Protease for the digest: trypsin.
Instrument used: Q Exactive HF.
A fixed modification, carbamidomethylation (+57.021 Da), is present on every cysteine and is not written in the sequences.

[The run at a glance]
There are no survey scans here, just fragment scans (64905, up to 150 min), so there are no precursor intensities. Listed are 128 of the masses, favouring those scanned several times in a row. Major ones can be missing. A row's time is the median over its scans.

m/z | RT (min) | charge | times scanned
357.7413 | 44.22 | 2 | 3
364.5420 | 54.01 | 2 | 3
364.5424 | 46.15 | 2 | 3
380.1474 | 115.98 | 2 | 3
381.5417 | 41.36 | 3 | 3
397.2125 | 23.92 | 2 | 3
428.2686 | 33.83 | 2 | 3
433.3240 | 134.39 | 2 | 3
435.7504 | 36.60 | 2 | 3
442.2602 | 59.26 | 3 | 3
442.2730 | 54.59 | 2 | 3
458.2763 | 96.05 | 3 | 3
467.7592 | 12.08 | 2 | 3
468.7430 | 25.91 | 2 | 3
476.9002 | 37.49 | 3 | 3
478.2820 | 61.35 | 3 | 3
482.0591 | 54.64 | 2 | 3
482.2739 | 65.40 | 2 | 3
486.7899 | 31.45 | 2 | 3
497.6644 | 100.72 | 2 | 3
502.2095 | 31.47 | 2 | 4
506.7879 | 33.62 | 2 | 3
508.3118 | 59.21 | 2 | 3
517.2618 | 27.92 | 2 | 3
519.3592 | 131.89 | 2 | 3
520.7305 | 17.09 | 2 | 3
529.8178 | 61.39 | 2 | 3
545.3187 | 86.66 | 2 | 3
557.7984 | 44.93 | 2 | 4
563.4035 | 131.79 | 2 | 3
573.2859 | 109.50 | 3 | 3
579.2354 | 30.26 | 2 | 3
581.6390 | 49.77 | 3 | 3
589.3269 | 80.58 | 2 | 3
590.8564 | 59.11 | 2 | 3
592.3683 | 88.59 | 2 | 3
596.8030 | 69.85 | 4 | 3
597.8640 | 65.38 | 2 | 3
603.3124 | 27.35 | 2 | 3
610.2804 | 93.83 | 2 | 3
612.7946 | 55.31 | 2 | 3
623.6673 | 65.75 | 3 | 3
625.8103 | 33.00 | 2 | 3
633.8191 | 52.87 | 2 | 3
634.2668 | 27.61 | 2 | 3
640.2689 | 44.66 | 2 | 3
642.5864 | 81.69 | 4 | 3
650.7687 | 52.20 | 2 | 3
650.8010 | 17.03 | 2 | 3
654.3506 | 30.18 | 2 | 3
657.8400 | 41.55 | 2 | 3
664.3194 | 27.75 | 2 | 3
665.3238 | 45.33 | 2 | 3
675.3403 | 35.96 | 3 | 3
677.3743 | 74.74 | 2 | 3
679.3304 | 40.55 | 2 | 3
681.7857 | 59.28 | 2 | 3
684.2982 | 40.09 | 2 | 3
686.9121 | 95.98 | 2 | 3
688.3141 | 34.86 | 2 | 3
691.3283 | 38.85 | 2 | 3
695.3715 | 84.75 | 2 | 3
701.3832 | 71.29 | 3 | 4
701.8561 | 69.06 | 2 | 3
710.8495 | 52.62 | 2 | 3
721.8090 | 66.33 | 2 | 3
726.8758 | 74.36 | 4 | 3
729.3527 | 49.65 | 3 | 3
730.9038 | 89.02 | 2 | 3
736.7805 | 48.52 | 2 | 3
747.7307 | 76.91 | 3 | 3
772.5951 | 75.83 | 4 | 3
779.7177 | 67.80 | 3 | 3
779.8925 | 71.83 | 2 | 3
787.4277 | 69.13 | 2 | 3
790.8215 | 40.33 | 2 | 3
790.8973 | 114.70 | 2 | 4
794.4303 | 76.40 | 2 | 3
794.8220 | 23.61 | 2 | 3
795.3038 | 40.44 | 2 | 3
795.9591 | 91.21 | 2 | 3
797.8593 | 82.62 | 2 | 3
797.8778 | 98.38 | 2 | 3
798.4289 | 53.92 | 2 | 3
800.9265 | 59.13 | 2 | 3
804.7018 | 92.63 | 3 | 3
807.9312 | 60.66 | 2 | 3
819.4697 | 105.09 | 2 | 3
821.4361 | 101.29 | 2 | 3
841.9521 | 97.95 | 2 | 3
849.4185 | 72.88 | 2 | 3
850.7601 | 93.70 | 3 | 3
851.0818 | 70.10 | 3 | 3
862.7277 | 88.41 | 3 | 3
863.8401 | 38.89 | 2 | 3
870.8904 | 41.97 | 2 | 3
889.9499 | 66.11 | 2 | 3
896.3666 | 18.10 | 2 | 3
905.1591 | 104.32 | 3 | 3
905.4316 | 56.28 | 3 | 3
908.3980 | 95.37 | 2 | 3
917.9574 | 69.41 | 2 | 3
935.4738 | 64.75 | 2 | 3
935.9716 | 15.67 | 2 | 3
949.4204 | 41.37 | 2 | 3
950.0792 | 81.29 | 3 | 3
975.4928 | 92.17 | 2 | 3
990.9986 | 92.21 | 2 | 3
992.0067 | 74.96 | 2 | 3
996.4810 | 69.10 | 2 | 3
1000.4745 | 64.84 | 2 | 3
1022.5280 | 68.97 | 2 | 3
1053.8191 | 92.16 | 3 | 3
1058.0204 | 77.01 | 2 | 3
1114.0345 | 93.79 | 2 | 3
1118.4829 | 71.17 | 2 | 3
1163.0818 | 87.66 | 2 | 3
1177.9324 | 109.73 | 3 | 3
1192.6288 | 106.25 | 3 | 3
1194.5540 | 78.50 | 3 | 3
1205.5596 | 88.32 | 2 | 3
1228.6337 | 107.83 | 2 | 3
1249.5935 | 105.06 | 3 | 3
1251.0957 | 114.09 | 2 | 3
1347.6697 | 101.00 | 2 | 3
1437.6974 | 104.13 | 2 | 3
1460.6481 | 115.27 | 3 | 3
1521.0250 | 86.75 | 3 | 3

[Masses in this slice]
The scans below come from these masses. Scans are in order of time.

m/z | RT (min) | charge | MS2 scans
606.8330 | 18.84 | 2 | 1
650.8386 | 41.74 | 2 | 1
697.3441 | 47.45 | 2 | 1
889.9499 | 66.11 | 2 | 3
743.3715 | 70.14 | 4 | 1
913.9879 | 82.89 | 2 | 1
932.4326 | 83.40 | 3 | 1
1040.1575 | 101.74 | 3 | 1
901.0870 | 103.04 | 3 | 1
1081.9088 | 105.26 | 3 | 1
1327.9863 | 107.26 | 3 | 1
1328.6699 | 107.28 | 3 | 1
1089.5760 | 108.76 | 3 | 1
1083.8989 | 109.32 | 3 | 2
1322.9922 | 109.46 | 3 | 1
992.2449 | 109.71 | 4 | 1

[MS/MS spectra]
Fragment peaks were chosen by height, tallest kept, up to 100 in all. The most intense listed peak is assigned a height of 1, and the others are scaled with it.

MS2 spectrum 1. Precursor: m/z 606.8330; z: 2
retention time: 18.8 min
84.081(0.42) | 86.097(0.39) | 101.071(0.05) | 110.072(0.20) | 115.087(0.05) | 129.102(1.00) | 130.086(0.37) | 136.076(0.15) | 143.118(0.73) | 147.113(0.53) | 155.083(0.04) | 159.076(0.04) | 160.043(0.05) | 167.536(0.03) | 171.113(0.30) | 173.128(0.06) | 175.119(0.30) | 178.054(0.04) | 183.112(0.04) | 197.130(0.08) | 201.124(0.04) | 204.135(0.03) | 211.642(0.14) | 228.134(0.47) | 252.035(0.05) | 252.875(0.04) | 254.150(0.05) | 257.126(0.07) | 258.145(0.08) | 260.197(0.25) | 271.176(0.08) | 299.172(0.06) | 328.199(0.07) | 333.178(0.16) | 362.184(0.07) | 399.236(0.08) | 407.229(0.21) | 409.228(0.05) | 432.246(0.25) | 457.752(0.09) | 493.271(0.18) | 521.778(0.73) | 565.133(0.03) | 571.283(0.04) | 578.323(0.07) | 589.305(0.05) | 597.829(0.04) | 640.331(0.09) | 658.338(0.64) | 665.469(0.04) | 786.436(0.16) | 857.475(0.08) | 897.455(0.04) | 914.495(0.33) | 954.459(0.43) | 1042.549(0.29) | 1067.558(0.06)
Matched peaks: y1 = 147.11, y3 = 333.18, y4 = 432.25, y6 = 658.34, y7 = 786.44, y8 = 857.48, y9 = 914.50, y9^2+ = 457.75, y10^2+ = 493.27, y11 = 1042.55, y11^2+ = 521.78, y12^2+ = 578.32, b2 = 171.11, b3 = 228.13, b4 = 299.17, y1-H2O = 129.10, y1-NH3 = 130.09, y2-H2O = 258.15, y6-H2O = 640.33, a2 = 143.12, a4 = 271.18, prec-H2O^2+ = 597.83, internal GAGA = 257.13, internal AGAK = 328.20, K-NH3 immonium = 84.08, L/I immonium = 86.10
Interpretation: GLGAGAKPEVGEK
Certainty: 99%

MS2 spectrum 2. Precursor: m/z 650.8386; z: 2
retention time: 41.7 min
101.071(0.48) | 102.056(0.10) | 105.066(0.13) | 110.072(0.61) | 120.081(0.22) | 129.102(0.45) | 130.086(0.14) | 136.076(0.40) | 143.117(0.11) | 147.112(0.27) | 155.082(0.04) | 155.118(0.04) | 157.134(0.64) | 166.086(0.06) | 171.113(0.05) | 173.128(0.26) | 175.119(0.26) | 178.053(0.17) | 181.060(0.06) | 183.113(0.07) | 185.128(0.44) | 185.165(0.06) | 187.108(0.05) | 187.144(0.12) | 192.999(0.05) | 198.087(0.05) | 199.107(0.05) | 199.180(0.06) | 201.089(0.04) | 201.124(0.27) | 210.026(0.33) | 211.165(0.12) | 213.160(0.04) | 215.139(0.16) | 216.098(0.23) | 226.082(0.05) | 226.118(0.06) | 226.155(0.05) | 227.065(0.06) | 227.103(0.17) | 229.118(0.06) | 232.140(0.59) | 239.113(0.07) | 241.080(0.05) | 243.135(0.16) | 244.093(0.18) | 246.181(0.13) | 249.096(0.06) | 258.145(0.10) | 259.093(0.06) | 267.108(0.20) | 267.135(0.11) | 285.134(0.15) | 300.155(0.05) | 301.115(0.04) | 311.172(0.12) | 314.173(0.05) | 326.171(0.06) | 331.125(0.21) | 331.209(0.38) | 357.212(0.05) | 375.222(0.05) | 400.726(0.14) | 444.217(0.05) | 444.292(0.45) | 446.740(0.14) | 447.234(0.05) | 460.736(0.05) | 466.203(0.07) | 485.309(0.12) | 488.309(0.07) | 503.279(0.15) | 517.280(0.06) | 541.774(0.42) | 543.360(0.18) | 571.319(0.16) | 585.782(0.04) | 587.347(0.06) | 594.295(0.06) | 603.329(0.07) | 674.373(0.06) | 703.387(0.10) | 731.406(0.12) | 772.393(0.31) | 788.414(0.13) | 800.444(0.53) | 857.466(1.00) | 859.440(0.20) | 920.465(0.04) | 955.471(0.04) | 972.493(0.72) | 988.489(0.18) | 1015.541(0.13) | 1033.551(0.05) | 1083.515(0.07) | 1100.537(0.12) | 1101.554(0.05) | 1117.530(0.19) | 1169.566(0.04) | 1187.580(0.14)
Matched peaks: y1 = 175.12, y2 = 232.14, y3 = 331.21, y4 = 444.29, y5 = 543.36, y6 = 703.39, y7 = 800.44, y7^2+ = 400.73, y8 = 857.47, y9 = 972.49, y11 = 1187.58, y11^2+ = 594.30, b2 = 201.12, y9-NH3 = 955.47, y10-NH3 = 1083.52, y10-H2O^2+ = 541.77, y11-H2O = 1169.57, y11-NH3^2+ = 585.78, b2-H2O = 183.11, b3-H2O = 311.17, a2 = 173.13, internal QDG = 301.12, internal SQD = 331.13, Q immonium = 101.07
Interpretation: ISQDGPCVIVGR
Certainty: 99%

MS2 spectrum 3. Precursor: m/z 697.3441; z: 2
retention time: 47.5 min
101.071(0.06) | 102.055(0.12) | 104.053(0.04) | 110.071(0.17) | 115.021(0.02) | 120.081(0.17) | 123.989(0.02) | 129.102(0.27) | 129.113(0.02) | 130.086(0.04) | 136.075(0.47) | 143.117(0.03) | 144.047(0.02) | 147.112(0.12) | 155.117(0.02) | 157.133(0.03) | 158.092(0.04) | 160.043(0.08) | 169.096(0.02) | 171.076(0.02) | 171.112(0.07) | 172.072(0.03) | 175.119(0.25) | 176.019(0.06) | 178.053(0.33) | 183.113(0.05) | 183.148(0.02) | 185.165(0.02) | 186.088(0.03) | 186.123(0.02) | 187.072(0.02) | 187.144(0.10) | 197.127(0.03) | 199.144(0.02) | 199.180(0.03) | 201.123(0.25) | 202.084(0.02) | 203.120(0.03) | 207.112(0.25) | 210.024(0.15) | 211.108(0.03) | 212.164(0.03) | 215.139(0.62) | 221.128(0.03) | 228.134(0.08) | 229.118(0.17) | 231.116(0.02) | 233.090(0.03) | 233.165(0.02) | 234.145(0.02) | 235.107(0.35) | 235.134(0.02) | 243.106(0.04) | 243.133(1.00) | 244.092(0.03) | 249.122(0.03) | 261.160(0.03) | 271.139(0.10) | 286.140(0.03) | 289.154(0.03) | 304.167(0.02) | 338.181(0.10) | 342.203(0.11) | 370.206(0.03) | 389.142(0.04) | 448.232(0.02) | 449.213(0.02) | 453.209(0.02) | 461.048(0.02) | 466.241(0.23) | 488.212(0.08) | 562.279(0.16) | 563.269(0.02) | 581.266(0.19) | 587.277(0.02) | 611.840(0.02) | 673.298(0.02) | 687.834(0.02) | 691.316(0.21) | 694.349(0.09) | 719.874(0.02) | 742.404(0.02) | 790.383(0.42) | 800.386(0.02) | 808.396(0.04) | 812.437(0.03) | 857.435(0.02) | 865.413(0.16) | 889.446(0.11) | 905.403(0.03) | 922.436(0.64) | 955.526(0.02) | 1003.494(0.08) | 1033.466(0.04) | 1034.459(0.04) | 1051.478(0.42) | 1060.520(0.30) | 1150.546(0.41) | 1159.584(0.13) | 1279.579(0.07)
Matched peaks: y1 = 175.12, y5 = 562.28, y6 = 691.32, y7 = 790.38, y9 = 1003.49, y10 = 1060.52, y11 = 1159.58, b2 = 235.11, b9 = 889.45, y1-NH3 = 158.09, y6-H2O = 673.30, b5-NH3 = 488.21, b6-NH3 = 587.28, a2 = 207.11, internal AVG = 228.13, internal VGN = 271.14, internal VEG = 286.14, internal VGNV = 370.21, E immonium = 102.06, R immonium = 129.11, Y immonium = 136.08
Interpretation: YAVGNVVEGCVAR
Certainty: 90%
Probable co-eluting peptide: IEVEGGNLDQYR/2 at m/z 696.84, with b2 = 243.13, y2 = 338.18, b3 = 342.20, y3 = 466.24, y4 = 581.27, y5 = 694.35, y6 = 808.40, y7 = 865.41, y8 = 922.44, y9 = 1051.48, y10 = 1150.55

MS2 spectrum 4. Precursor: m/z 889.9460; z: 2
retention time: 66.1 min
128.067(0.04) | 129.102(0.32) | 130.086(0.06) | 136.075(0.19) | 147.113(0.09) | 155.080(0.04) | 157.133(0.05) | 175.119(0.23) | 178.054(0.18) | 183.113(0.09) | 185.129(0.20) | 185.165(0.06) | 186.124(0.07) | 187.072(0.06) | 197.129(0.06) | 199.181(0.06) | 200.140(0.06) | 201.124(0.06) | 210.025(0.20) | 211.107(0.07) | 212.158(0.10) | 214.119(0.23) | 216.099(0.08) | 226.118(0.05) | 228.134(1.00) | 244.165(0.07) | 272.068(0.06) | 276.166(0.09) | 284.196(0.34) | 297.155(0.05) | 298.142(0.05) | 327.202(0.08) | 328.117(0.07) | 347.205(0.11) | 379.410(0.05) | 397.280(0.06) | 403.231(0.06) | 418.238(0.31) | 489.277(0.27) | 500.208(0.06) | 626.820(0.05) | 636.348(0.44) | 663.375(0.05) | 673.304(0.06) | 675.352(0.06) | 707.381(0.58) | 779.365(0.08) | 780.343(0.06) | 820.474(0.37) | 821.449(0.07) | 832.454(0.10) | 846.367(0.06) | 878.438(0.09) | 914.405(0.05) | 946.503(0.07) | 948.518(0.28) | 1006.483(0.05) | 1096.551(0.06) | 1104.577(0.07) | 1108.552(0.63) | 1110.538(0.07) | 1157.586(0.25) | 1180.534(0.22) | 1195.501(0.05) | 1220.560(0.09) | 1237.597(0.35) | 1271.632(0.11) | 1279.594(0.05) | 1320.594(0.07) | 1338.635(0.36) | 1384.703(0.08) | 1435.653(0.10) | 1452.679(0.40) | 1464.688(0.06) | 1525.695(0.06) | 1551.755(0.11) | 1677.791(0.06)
Matched peaks: y1 = 175.12, y2 = 276.17, y3 = 347.21, y4 = 418.24, y5 = 489.28, y6 = 636.35, y7 = 707.38, y8 = 820.47, y9 = 948.52, y10 = 1108.55, y11 = 1237.60, y12 = 1338.64, y13 = 1452.68, y14 = 1551.76, b2 = 228.13, b3 = 327.20, y11-NH3 = 1220.56, y13-NH3 = 1435.65, b2-NH3 = 211.11, a2 = 200.14, internal LA-CO = 157.13, internal LA = 185.13, internal NV-CO = 186.12, internal NV = 214.12, internal NT = 216.10, internal LAFA = 403.23
Interpretation: INVNTECQLAFAAATR
Certainty: 99%

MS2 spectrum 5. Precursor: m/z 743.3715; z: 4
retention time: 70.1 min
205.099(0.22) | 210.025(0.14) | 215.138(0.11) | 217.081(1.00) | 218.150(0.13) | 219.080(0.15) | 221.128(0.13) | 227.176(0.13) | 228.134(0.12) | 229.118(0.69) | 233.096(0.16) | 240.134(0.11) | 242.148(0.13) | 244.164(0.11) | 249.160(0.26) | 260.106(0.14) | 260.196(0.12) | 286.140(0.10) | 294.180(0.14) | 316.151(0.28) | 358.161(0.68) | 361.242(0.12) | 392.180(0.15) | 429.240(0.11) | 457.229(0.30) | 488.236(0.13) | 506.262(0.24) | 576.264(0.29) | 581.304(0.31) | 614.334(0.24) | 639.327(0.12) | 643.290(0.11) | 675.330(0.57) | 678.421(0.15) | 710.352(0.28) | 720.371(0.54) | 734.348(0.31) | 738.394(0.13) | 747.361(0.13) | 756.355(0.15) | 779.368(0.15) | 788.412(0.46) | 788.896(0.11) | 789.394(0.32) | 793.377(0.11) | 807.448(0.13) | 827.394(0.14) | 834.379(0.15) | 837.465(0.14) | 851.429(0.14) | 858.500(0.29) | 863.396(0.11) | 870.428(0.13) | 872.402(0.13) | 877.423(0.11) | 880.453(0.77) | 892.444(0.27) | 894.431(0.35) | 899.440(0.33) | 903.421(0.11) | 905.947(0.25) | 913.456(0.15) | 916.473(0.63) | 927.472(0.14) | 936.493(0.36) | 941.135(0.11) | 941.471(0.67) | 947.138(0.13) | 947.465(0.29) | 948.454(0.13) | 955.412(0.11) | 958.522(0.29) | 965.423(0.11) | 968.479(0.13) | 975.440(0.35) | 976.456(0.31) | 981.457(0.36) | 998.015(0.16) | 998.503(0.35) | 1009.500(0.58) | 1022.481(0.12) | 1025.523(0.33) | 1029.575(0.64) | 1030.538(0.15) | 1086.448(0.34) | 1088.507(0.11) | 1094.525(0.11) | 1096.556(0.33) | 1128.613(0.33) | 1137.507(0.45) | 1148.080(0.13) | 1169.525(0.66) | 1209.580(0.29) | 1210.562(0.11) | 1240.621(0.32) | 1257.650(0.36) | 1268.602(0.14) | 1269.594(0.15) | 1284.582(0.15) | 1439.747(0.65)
Matched peaks: y2 = 260.20, y3 = 361.24, y6 = 678.42, y7 = 807.45, y8 = 936.49, y10^2+ = 614.33, y12 = 1439.75, y12^2+ = 720.37, y13^2+ = 788.90, y14^2+ = 870.43, y15^2+ = 905.95, y16^2+ = 941.47, y17^2+ = 998.02, y25^4+ = 710.35, b2 = 233.10, b9 = 975.44, b16-NH3^2+ = 863.40, b20-H2O^2+ = 1137.51, a2 = 205.10, y13^2+ M+1 = 789.39
Interpretation: MTADEKDALLAAYHPDYKEEGFITLK with an M+1 precursor
Certainty: 99%

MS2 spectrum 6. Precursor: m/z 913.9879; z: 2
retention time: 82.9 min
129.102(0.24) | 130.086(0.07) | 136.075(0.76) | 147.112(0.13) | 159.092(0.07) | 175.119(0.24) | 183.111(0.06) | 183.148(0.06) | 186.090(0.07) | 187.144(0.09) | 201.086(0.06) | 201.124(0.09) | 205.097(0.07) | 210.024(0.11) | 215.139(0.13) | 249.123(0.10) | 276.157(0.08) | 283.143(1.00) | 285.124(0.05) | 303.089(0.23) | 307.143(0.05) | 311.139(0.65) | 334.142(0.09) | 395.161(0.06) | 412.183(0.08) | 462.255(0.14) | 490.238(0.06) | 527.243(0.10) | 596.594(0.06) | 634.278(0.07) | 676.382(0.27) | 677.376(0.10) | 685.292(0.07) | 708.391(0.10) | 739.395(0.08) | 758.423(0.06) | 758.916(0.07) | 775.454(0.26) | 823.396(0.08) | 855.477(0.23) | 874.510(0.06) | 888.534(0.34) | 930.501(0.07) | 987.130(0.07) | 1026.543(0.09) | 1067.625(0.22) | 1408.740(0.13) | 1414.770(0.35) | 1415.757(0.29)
Matched peaks: y1 = 147.11, y2 = 276.16, y4 = 462.26, y6 = 676.38, y7 = 775.45, y8 = 888.53, y13 = 1414.77, y14^2+ = 758.42, b2 = 311.14, b3 = 412.18, y1-H2O = 129.10, y1-NH3 = 130.09, a2 = 283.14, internal VT-H2O = 183.11, internal TL-CO = 187.14, internal VT = 201.12, internal TL = 215.14, internal FT = 249.12, internal PDTNV = 527.24, Y immonium = 136.08
Interpretation: YFTPDTNVIVTLSVEK with an M+1 precursor
Certainty: 90%
Next best: YFTPDTN[Deamidated]VIVTLSVEK 5%
Either deamidation, or the instrument picked a heavier isotope.

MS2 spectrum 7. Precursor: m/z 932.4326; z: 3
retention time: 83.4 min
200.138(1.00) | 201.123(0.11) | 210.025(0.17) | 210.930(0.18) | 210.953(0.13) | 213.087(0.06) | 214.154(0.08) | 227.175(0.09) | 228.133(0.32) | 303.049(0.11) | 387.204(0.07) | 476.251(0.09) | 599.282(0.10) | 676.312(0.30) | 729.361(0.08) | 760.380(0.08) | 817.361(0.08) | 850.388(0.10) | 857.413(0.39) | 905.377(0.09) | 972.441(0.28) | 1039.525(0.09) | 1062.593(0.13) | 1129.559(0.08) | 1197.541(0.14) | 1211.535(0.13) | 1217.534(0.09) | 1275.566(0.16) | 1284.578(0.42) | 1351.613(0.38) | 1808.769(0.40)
Matched peaks: y7 = 857.41, y8 = 972.44, y10 = 1197.54, y10^2+ = 599.28, y12 = 1351.61, y12^2+ = 676.31, y16 = 1808.77, y22^2+ = 1284.58, b2 = 228.13, b4 = 476.25, y22-H2O^2+ = 1275.57, a2 = 200.14, internal TV = 201.12
Interpretation: NIFTVQFHPEACPGPQDSGYLFDR
Certainty: 90%

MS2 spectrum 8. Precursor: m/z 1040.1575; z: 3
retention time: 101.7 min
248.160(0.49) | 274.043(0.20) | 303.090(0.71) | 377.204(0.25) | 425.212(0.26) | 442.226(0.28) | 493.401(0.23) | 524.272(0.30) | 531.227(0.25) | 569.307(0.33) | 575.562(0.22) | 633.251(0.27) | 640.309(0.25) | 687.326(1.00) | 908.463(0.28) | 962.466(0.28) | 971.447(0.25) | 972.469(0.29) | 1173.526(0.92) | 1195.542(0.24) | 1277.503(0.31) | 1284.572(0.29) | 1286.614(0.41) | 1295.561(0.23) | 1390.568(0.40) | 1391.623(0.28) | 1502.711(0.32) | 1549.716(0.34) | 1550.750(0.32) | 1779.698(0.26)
Matched peaks: y2 = 248.16, y3 = 377.20, y4 = 524.27, y5 = 687.33, y10 = 1173.53, y11 = 1286.61, b5 = 531.23, b13 = 1277.50, b14 = 1390.57
Interpretation: ACADLANCAGDTGILLSQLSDNGIYFETK with an M+1 precursor
Certainty: 85%
Next best: none of these 15%

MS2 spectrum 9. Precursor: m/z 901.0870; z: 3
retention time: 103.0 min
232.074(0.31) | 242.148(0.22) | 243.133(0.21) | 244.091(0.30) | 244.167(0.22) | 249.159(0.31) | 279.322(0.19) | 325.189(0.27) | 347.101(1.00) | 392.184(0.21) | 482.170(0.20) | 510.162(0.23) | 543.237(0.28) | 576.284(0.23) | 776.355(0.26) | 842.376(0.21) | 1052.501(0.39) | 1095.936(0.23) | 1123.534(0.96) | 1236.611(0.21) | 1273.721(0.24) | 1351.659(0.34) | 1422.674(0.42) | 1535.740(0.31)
Matched peaks: y4 = 576.28, y6 = 776.36, y8 = 1052.50, y9 = 1123.53, y10 = 1236.61, y11 = 1351.66, y12 = 1422.67, b2 = 232.07, b3 = 347.10, b4 = 510.16, a4 = 482.17, internal EL = 243.13, internal EN = 244.09
Interpretation: ACDYLLGENELADIAYLAEHYEK with an M+1 precursor
Certainty: 70%
Next best: ACDYLLGEN[Deamidated]ELADIAYLAEHYEK 20%
Either deamidation, or the instrument picked a heavier isotope.

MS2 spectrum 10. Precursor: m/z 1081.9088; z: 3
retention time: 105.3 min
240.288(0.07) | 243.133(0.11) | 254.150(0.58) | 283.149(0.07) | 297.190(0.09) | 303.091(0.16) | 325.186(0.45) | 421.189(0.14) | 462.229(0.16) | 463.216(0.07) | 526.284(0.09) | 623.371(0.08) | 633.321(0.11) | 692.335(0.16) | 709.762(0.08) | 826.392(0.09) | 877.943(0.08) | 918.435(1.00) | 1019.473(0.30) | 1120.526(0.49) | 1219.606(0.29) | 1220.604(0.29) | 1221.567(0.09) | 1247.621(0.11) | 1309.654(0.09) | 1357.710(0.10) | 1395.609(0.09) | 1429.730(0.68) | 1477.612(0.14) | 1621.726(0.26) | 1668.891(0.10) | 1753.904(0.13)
Matched peaks: y3 = 421.19, y6 = 692.34, y8 = 918.44, y9 = 1019.47, y10 = 1120.53, y11 = 1219.61, y13 = 1429.73, y17 = 1753.90, b13-H2O = 1357.71, internal PVG = 254.15, internal PVGA = 325.19, y11 M+1 = 1220.60
Interpretation: FTIGIVDDVTNLSLPVGAPLVTTPEGTINCK with an M+2 precursor
Certainty: 85%
Next best: none of these 15%

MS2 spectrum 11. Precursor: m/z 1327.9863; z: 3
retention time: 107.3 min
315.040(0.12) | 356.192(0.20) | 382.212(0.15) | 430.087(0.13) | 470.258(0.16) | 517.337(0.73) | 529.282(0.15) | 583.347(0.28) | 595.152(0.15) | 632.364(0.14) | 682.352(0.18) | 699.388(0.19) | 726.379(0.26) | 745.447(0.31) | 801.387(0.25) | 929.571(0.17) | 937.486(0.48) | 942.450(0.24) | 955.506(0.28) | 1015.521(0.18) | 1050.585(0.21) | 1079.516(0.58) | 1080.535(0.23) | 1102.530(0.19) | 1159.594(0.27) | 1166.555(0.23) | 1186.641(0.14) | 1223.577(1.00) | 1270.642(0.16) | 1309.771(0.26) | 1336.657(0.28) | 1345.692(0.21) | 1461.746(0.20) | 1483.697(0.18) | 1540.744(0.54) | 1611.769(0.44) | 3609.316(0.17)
Matched peaks: y9 = 1079.52, y10 = 1166.56, y11 = 1223.58, y12 = 1336.66, y14 = 1540.74, y15 = 1611.77, b7 = 726.38, b9 = 942.45, y9-CH4SO = 1015.52, internal VQQ = 356.19
Interpretation: DGVVQQVDTPQNLYNAPGNLFVAGFIGSPQM[Oxidation]NFLDAK with an M+1 precursor
Certainty: 35%
Next best: DGVVQQVDTPQNLYN[Deamidated]APGNLFVAGFIGSPQM[Oxidation]NFLDAK 20%; DGVVQQVDTPQNLYNAPGN[Deamidated]LFVAGFIGSPQM[Oxidation]NFLDAK 15%; DGVVQQVDTPQN[Deamidated]LYNAPGNLFVAGFIGSPQM[Oxidation]NFLDAK 15%; none of these 15%
Either deamidation, or the instrument picked a heavier isotope.

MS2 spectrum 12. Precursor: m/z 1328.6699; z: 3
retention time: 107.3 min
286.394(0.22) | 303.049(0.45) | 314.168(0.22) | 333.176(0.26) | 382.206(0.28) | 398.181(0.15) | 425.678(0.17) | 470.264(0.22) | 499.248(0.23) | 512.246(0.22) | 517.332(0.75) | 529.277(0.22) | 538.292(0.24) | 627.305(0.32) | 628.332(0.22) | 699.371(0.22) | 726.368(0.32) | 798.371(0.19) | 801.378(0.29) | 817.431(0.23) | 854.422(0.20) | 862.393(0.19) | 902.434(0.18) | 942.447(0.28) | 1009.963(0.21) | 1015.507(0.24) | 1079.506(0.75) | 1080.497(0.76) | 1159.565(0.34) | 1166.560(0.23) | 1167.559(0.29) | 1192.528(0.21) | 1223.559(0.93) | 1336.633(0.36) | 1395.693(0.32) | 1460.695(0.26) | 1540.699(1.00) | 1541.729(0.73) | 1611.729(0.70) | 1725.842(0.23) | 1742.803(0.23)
Matched peaks: y3 = 333.18, y7 = 854.42, y9 = 1079.51, y10 = 1166.56, y11 = 1223.56, y12 = 1336.63, b5 = 499.25, b6 = 627.31, b7 = 726.37, b9 = 942.45, b11 = 1167.56, b16 = 1742.80, y9-CH4SO = 1015.51, y11-CH4SO = 1159.57, b14-NH3 = 1540.70, b16-NH3 = 1725.84, internal PGNL = 382.21, internal PGNLF = 529.28
Interpretation: DGVVQQVDTPQNLYNAPGNLFVAGFIGSPQM[Oxidation]NFLDAK with an M+3 precursor
Certainty: 75%
Next best: DGVVQQVDTPQNLYNAPGN[Deamidated]LFVAGFIGSPQM[Oxidation]NFLDAK with an M+2 precursor 10%; none of these 15%
Either deamidation, or the instrument picked a heavier isotope.

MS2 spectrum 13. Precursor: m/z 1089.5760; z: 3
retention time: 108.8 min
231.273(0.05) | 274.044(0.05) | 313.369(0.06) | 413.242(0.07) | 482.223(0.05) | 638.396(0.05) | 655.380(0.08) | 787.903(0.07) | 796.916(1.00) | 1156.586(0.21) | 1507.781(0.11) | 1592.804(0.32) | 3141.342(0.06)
Matched peaks: y6 = 655.38, y11 = 1156.59, y15 = 1592.80, y15^2+ = 796.92, b4 = 413.24, y15-H2O^2+ = 787.90, internal PAPTD = 482.22
Interpretation: LLDAILEYM[Oxidation]PAPTDIPPIEGTDLDGNPIVR with an M+2 precursor
Certainty: 55%
Next best: none of these 45%

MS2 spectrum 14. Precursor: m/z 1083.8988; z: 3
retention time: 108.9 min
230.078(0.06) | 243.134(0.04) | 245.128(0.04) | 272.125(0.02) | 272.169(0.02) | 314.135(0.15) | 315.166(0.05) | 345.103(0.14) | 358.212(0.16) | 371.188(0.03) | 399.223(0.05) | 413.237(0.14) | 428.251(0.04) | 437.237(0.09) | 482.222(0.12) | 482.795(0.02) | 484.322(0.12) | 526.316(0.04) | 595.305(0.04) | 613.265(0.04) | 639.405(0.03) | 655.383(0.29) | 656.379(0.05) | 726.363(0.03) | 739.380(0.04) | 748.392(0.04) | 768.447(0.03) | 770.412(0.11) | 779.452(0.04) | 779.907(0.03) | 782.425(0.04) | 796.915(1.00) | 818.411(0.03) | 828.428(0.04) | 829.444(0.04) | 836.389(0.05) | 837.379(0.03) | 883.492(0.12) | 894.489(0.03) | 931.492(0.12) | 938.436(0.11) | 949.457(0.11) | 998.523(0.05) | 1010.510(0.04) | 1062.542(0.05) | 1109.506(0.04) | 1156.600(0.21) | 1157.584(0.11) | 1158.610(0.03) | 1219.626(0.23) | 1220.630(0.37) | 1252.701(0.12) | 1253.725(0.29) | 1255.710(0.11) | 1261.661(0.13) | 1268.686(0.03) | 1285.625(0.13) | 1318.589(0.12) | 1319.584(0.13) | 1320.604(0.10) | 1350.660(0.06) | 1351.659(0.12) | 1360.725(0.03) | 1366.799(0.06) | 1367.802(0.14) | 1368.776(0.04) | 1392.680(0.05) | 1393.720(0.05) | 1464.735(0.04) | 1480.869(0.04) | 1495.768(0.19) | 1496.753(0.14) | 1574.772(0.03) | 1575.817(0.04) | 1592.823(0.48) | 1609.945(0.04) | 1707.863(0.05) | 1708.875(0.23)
Matched peaks: y4 = 484.32, y6 = 655.38, y7 = 770.41, y8 = 883.49, y9 = 998.52, y11 = 1156.60, y12 = 1285.63, y14 = 1495.77, y14^2+ = 748.39, y15 = 1592.82, y15^2+ = 796.92, b4 = 413.24, b5 = 526.32, b6 = 639.41, b7 = 768.45, b9 = 1062.54, y14-H2O^2+ = 739.38, internal PTD = 314.14, internal PPIE = 437.24, internal PAPTD = 482.22, internal PAPTDI = 595.31
Interpretation: LLDAILEYMPAPTDIPPIEGTDLDGNPIVR with an M+1 precursor
Certainty: 90%

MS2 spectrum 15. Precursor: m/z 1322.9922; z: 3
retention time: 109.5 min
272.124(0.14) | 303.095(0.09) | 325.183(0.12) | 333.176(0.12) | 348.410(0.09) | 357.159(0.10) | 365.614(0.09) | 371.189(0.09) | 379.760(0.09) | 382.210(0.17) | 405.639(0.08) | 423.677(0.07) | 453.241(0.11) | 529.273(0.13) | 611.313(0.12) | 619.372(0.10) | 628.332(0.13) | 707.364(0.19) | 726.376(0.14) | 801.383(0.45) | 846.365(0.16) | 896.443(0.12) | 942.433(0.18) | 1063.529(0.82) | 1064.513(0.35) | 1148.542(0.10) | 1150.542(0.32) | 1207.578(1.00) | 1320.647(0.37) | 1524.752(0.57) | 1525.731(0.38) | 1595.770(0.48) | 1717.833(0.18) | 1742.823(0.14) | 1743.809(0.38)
Matched peaks: y3 = 333.18, y6 = 707.36, y9 = 1063.53, y10 = 1150.54, y11 = 1207.58, y12 = 1320.65, y14 = 1524.75, y15 = 1595.77, b3 = 272.12, b4 = 371.19, b7 = 726.38, b16 = 1742.82, internal PQM = 357.16, internal PQNL = 453.24, internal PGNLF = 529.27
Interpretation: DGVVQQVDTPQNLYNAPGNLFVAGFIGSPQMNFLDAK with an M+2 precursor
Certainty: 70%
Next best: DGVVQQVDTPQNLYNAPGN[Deamidated]LFVAGFIGSPQMNFLDAK with an M+1 precursor 10%; DGVVQQVDTPQNLYN[Deamidated]APGNLFVAGFIGSPQMNFLDAK with an M+1 precursor 5%; none of these 15%
Either deamidation, or the instrument picked a heavier isotope.

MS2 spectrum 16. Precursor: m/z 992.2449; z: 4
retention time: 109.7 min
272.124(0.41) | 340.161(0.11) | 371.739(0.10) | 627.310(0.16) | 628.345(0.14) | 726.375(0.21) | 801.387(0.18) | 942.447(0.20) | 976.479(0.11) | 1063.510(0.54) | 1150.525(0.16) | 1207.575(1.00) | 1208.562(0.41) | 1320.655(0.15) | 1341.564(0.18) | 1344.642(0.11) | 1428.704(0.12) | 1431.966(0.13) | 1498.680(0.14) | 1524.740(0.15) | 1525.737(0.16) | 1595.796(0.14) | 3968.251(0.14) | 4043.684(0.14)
Matched peaks: y9 = 1063.51, y11 = 1207.58, y12 = 1320.66, y14 = 1524.74, y15 = 1595.80, b3 = 272.12, b6 = 627.31, b7 = 726.38, b9 = 942.45, b11-NH3 = 1150.53, internal PQN = 340.16, internal PGNLFV = 628.35, y14 M+1 = 1525.74
Interpretation: DGVVQQVDTPQNLYNAPGNLFVAGFIGSPQMNFLDAK with an M+1 precursor
Certainty: 65%
Next best: DGVVQQVDTPQNLYN[Deamidated]APGNLFVAGFIGSPQMNFLDAK 10%; DGVVQQVDTPQNLYNAPGN[Deamidated]LFVAGFIGSPQMNFLDAK 5%; DGVVQQVDTPQN[Deamidated]LYNAPGNLFVAGFIGSPQMNFLDAK 5%; none of these 15%
Either deamidation, or the instrument picked a heavier isotope.

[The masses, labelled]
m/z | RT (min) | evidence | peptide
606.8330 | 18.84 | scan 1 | GLGAGAKPEVGEK
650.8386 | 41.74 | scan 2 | ISQDGPCVIVGR
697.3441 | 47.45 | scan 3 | YAVGNVVEGCVAR
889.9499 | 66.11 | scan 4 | INVNTECQLAFAAATR
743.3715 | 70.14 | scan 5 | MTADEKDALLAAYHPDYKEEGFITLK with an M+1 precursor
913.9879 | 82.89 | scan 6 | YFTPDTNVIVTLSVEK with an M+1 precursor
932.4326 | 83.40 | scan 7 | NIFTVQFHPEACPGPQDSGYLFDR
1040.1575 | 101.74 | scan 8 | ACADLANCAGDTGILLSQLSDNGIYFETK with an M+1 precursor
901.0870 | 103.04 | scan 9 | ACDYLLGENELADIAYLAEHYEK with an M+1 precursor (uncertain)
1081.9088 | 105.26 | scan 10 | FTIGIVDDVTNLSLPVGAPLVTTPEGTINCK with an M+2 precursor
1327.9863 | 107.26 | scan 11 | DGVVQQVDTPQNLYNAPGNLFVAGFIGSPQM[Oxidation]NFLDAK with an M+1 precursor (uncertain)
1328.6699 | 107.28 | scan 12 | DGVVQQVDTPQNLYNAPGNLFVAGFIGSPQM[Oxidation]NFLDAK with an M+3 precursor (uncertain)
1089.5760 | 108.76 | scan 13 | LLDAILEYM[Oxidation]PAPTDIPPIEGTDLDGNPIVR with an M+2 precursor (uncertain)
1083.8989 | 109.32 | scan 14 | LLDAILEYMPAPTDIPPIEGTDLDGNPIVR with an M+1 precursor
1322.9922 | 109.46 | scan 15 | DGVVQQVDTPQNLYNAPGNLFVAGFIGSPQMNFLDAK with an M+2 precursor (uncertain)
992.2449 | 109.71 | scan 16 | DGVVQQVDTPQNLYNAPGNLFVAGFIGSPQMNFLDAK with an M+1 precursor (uncertain)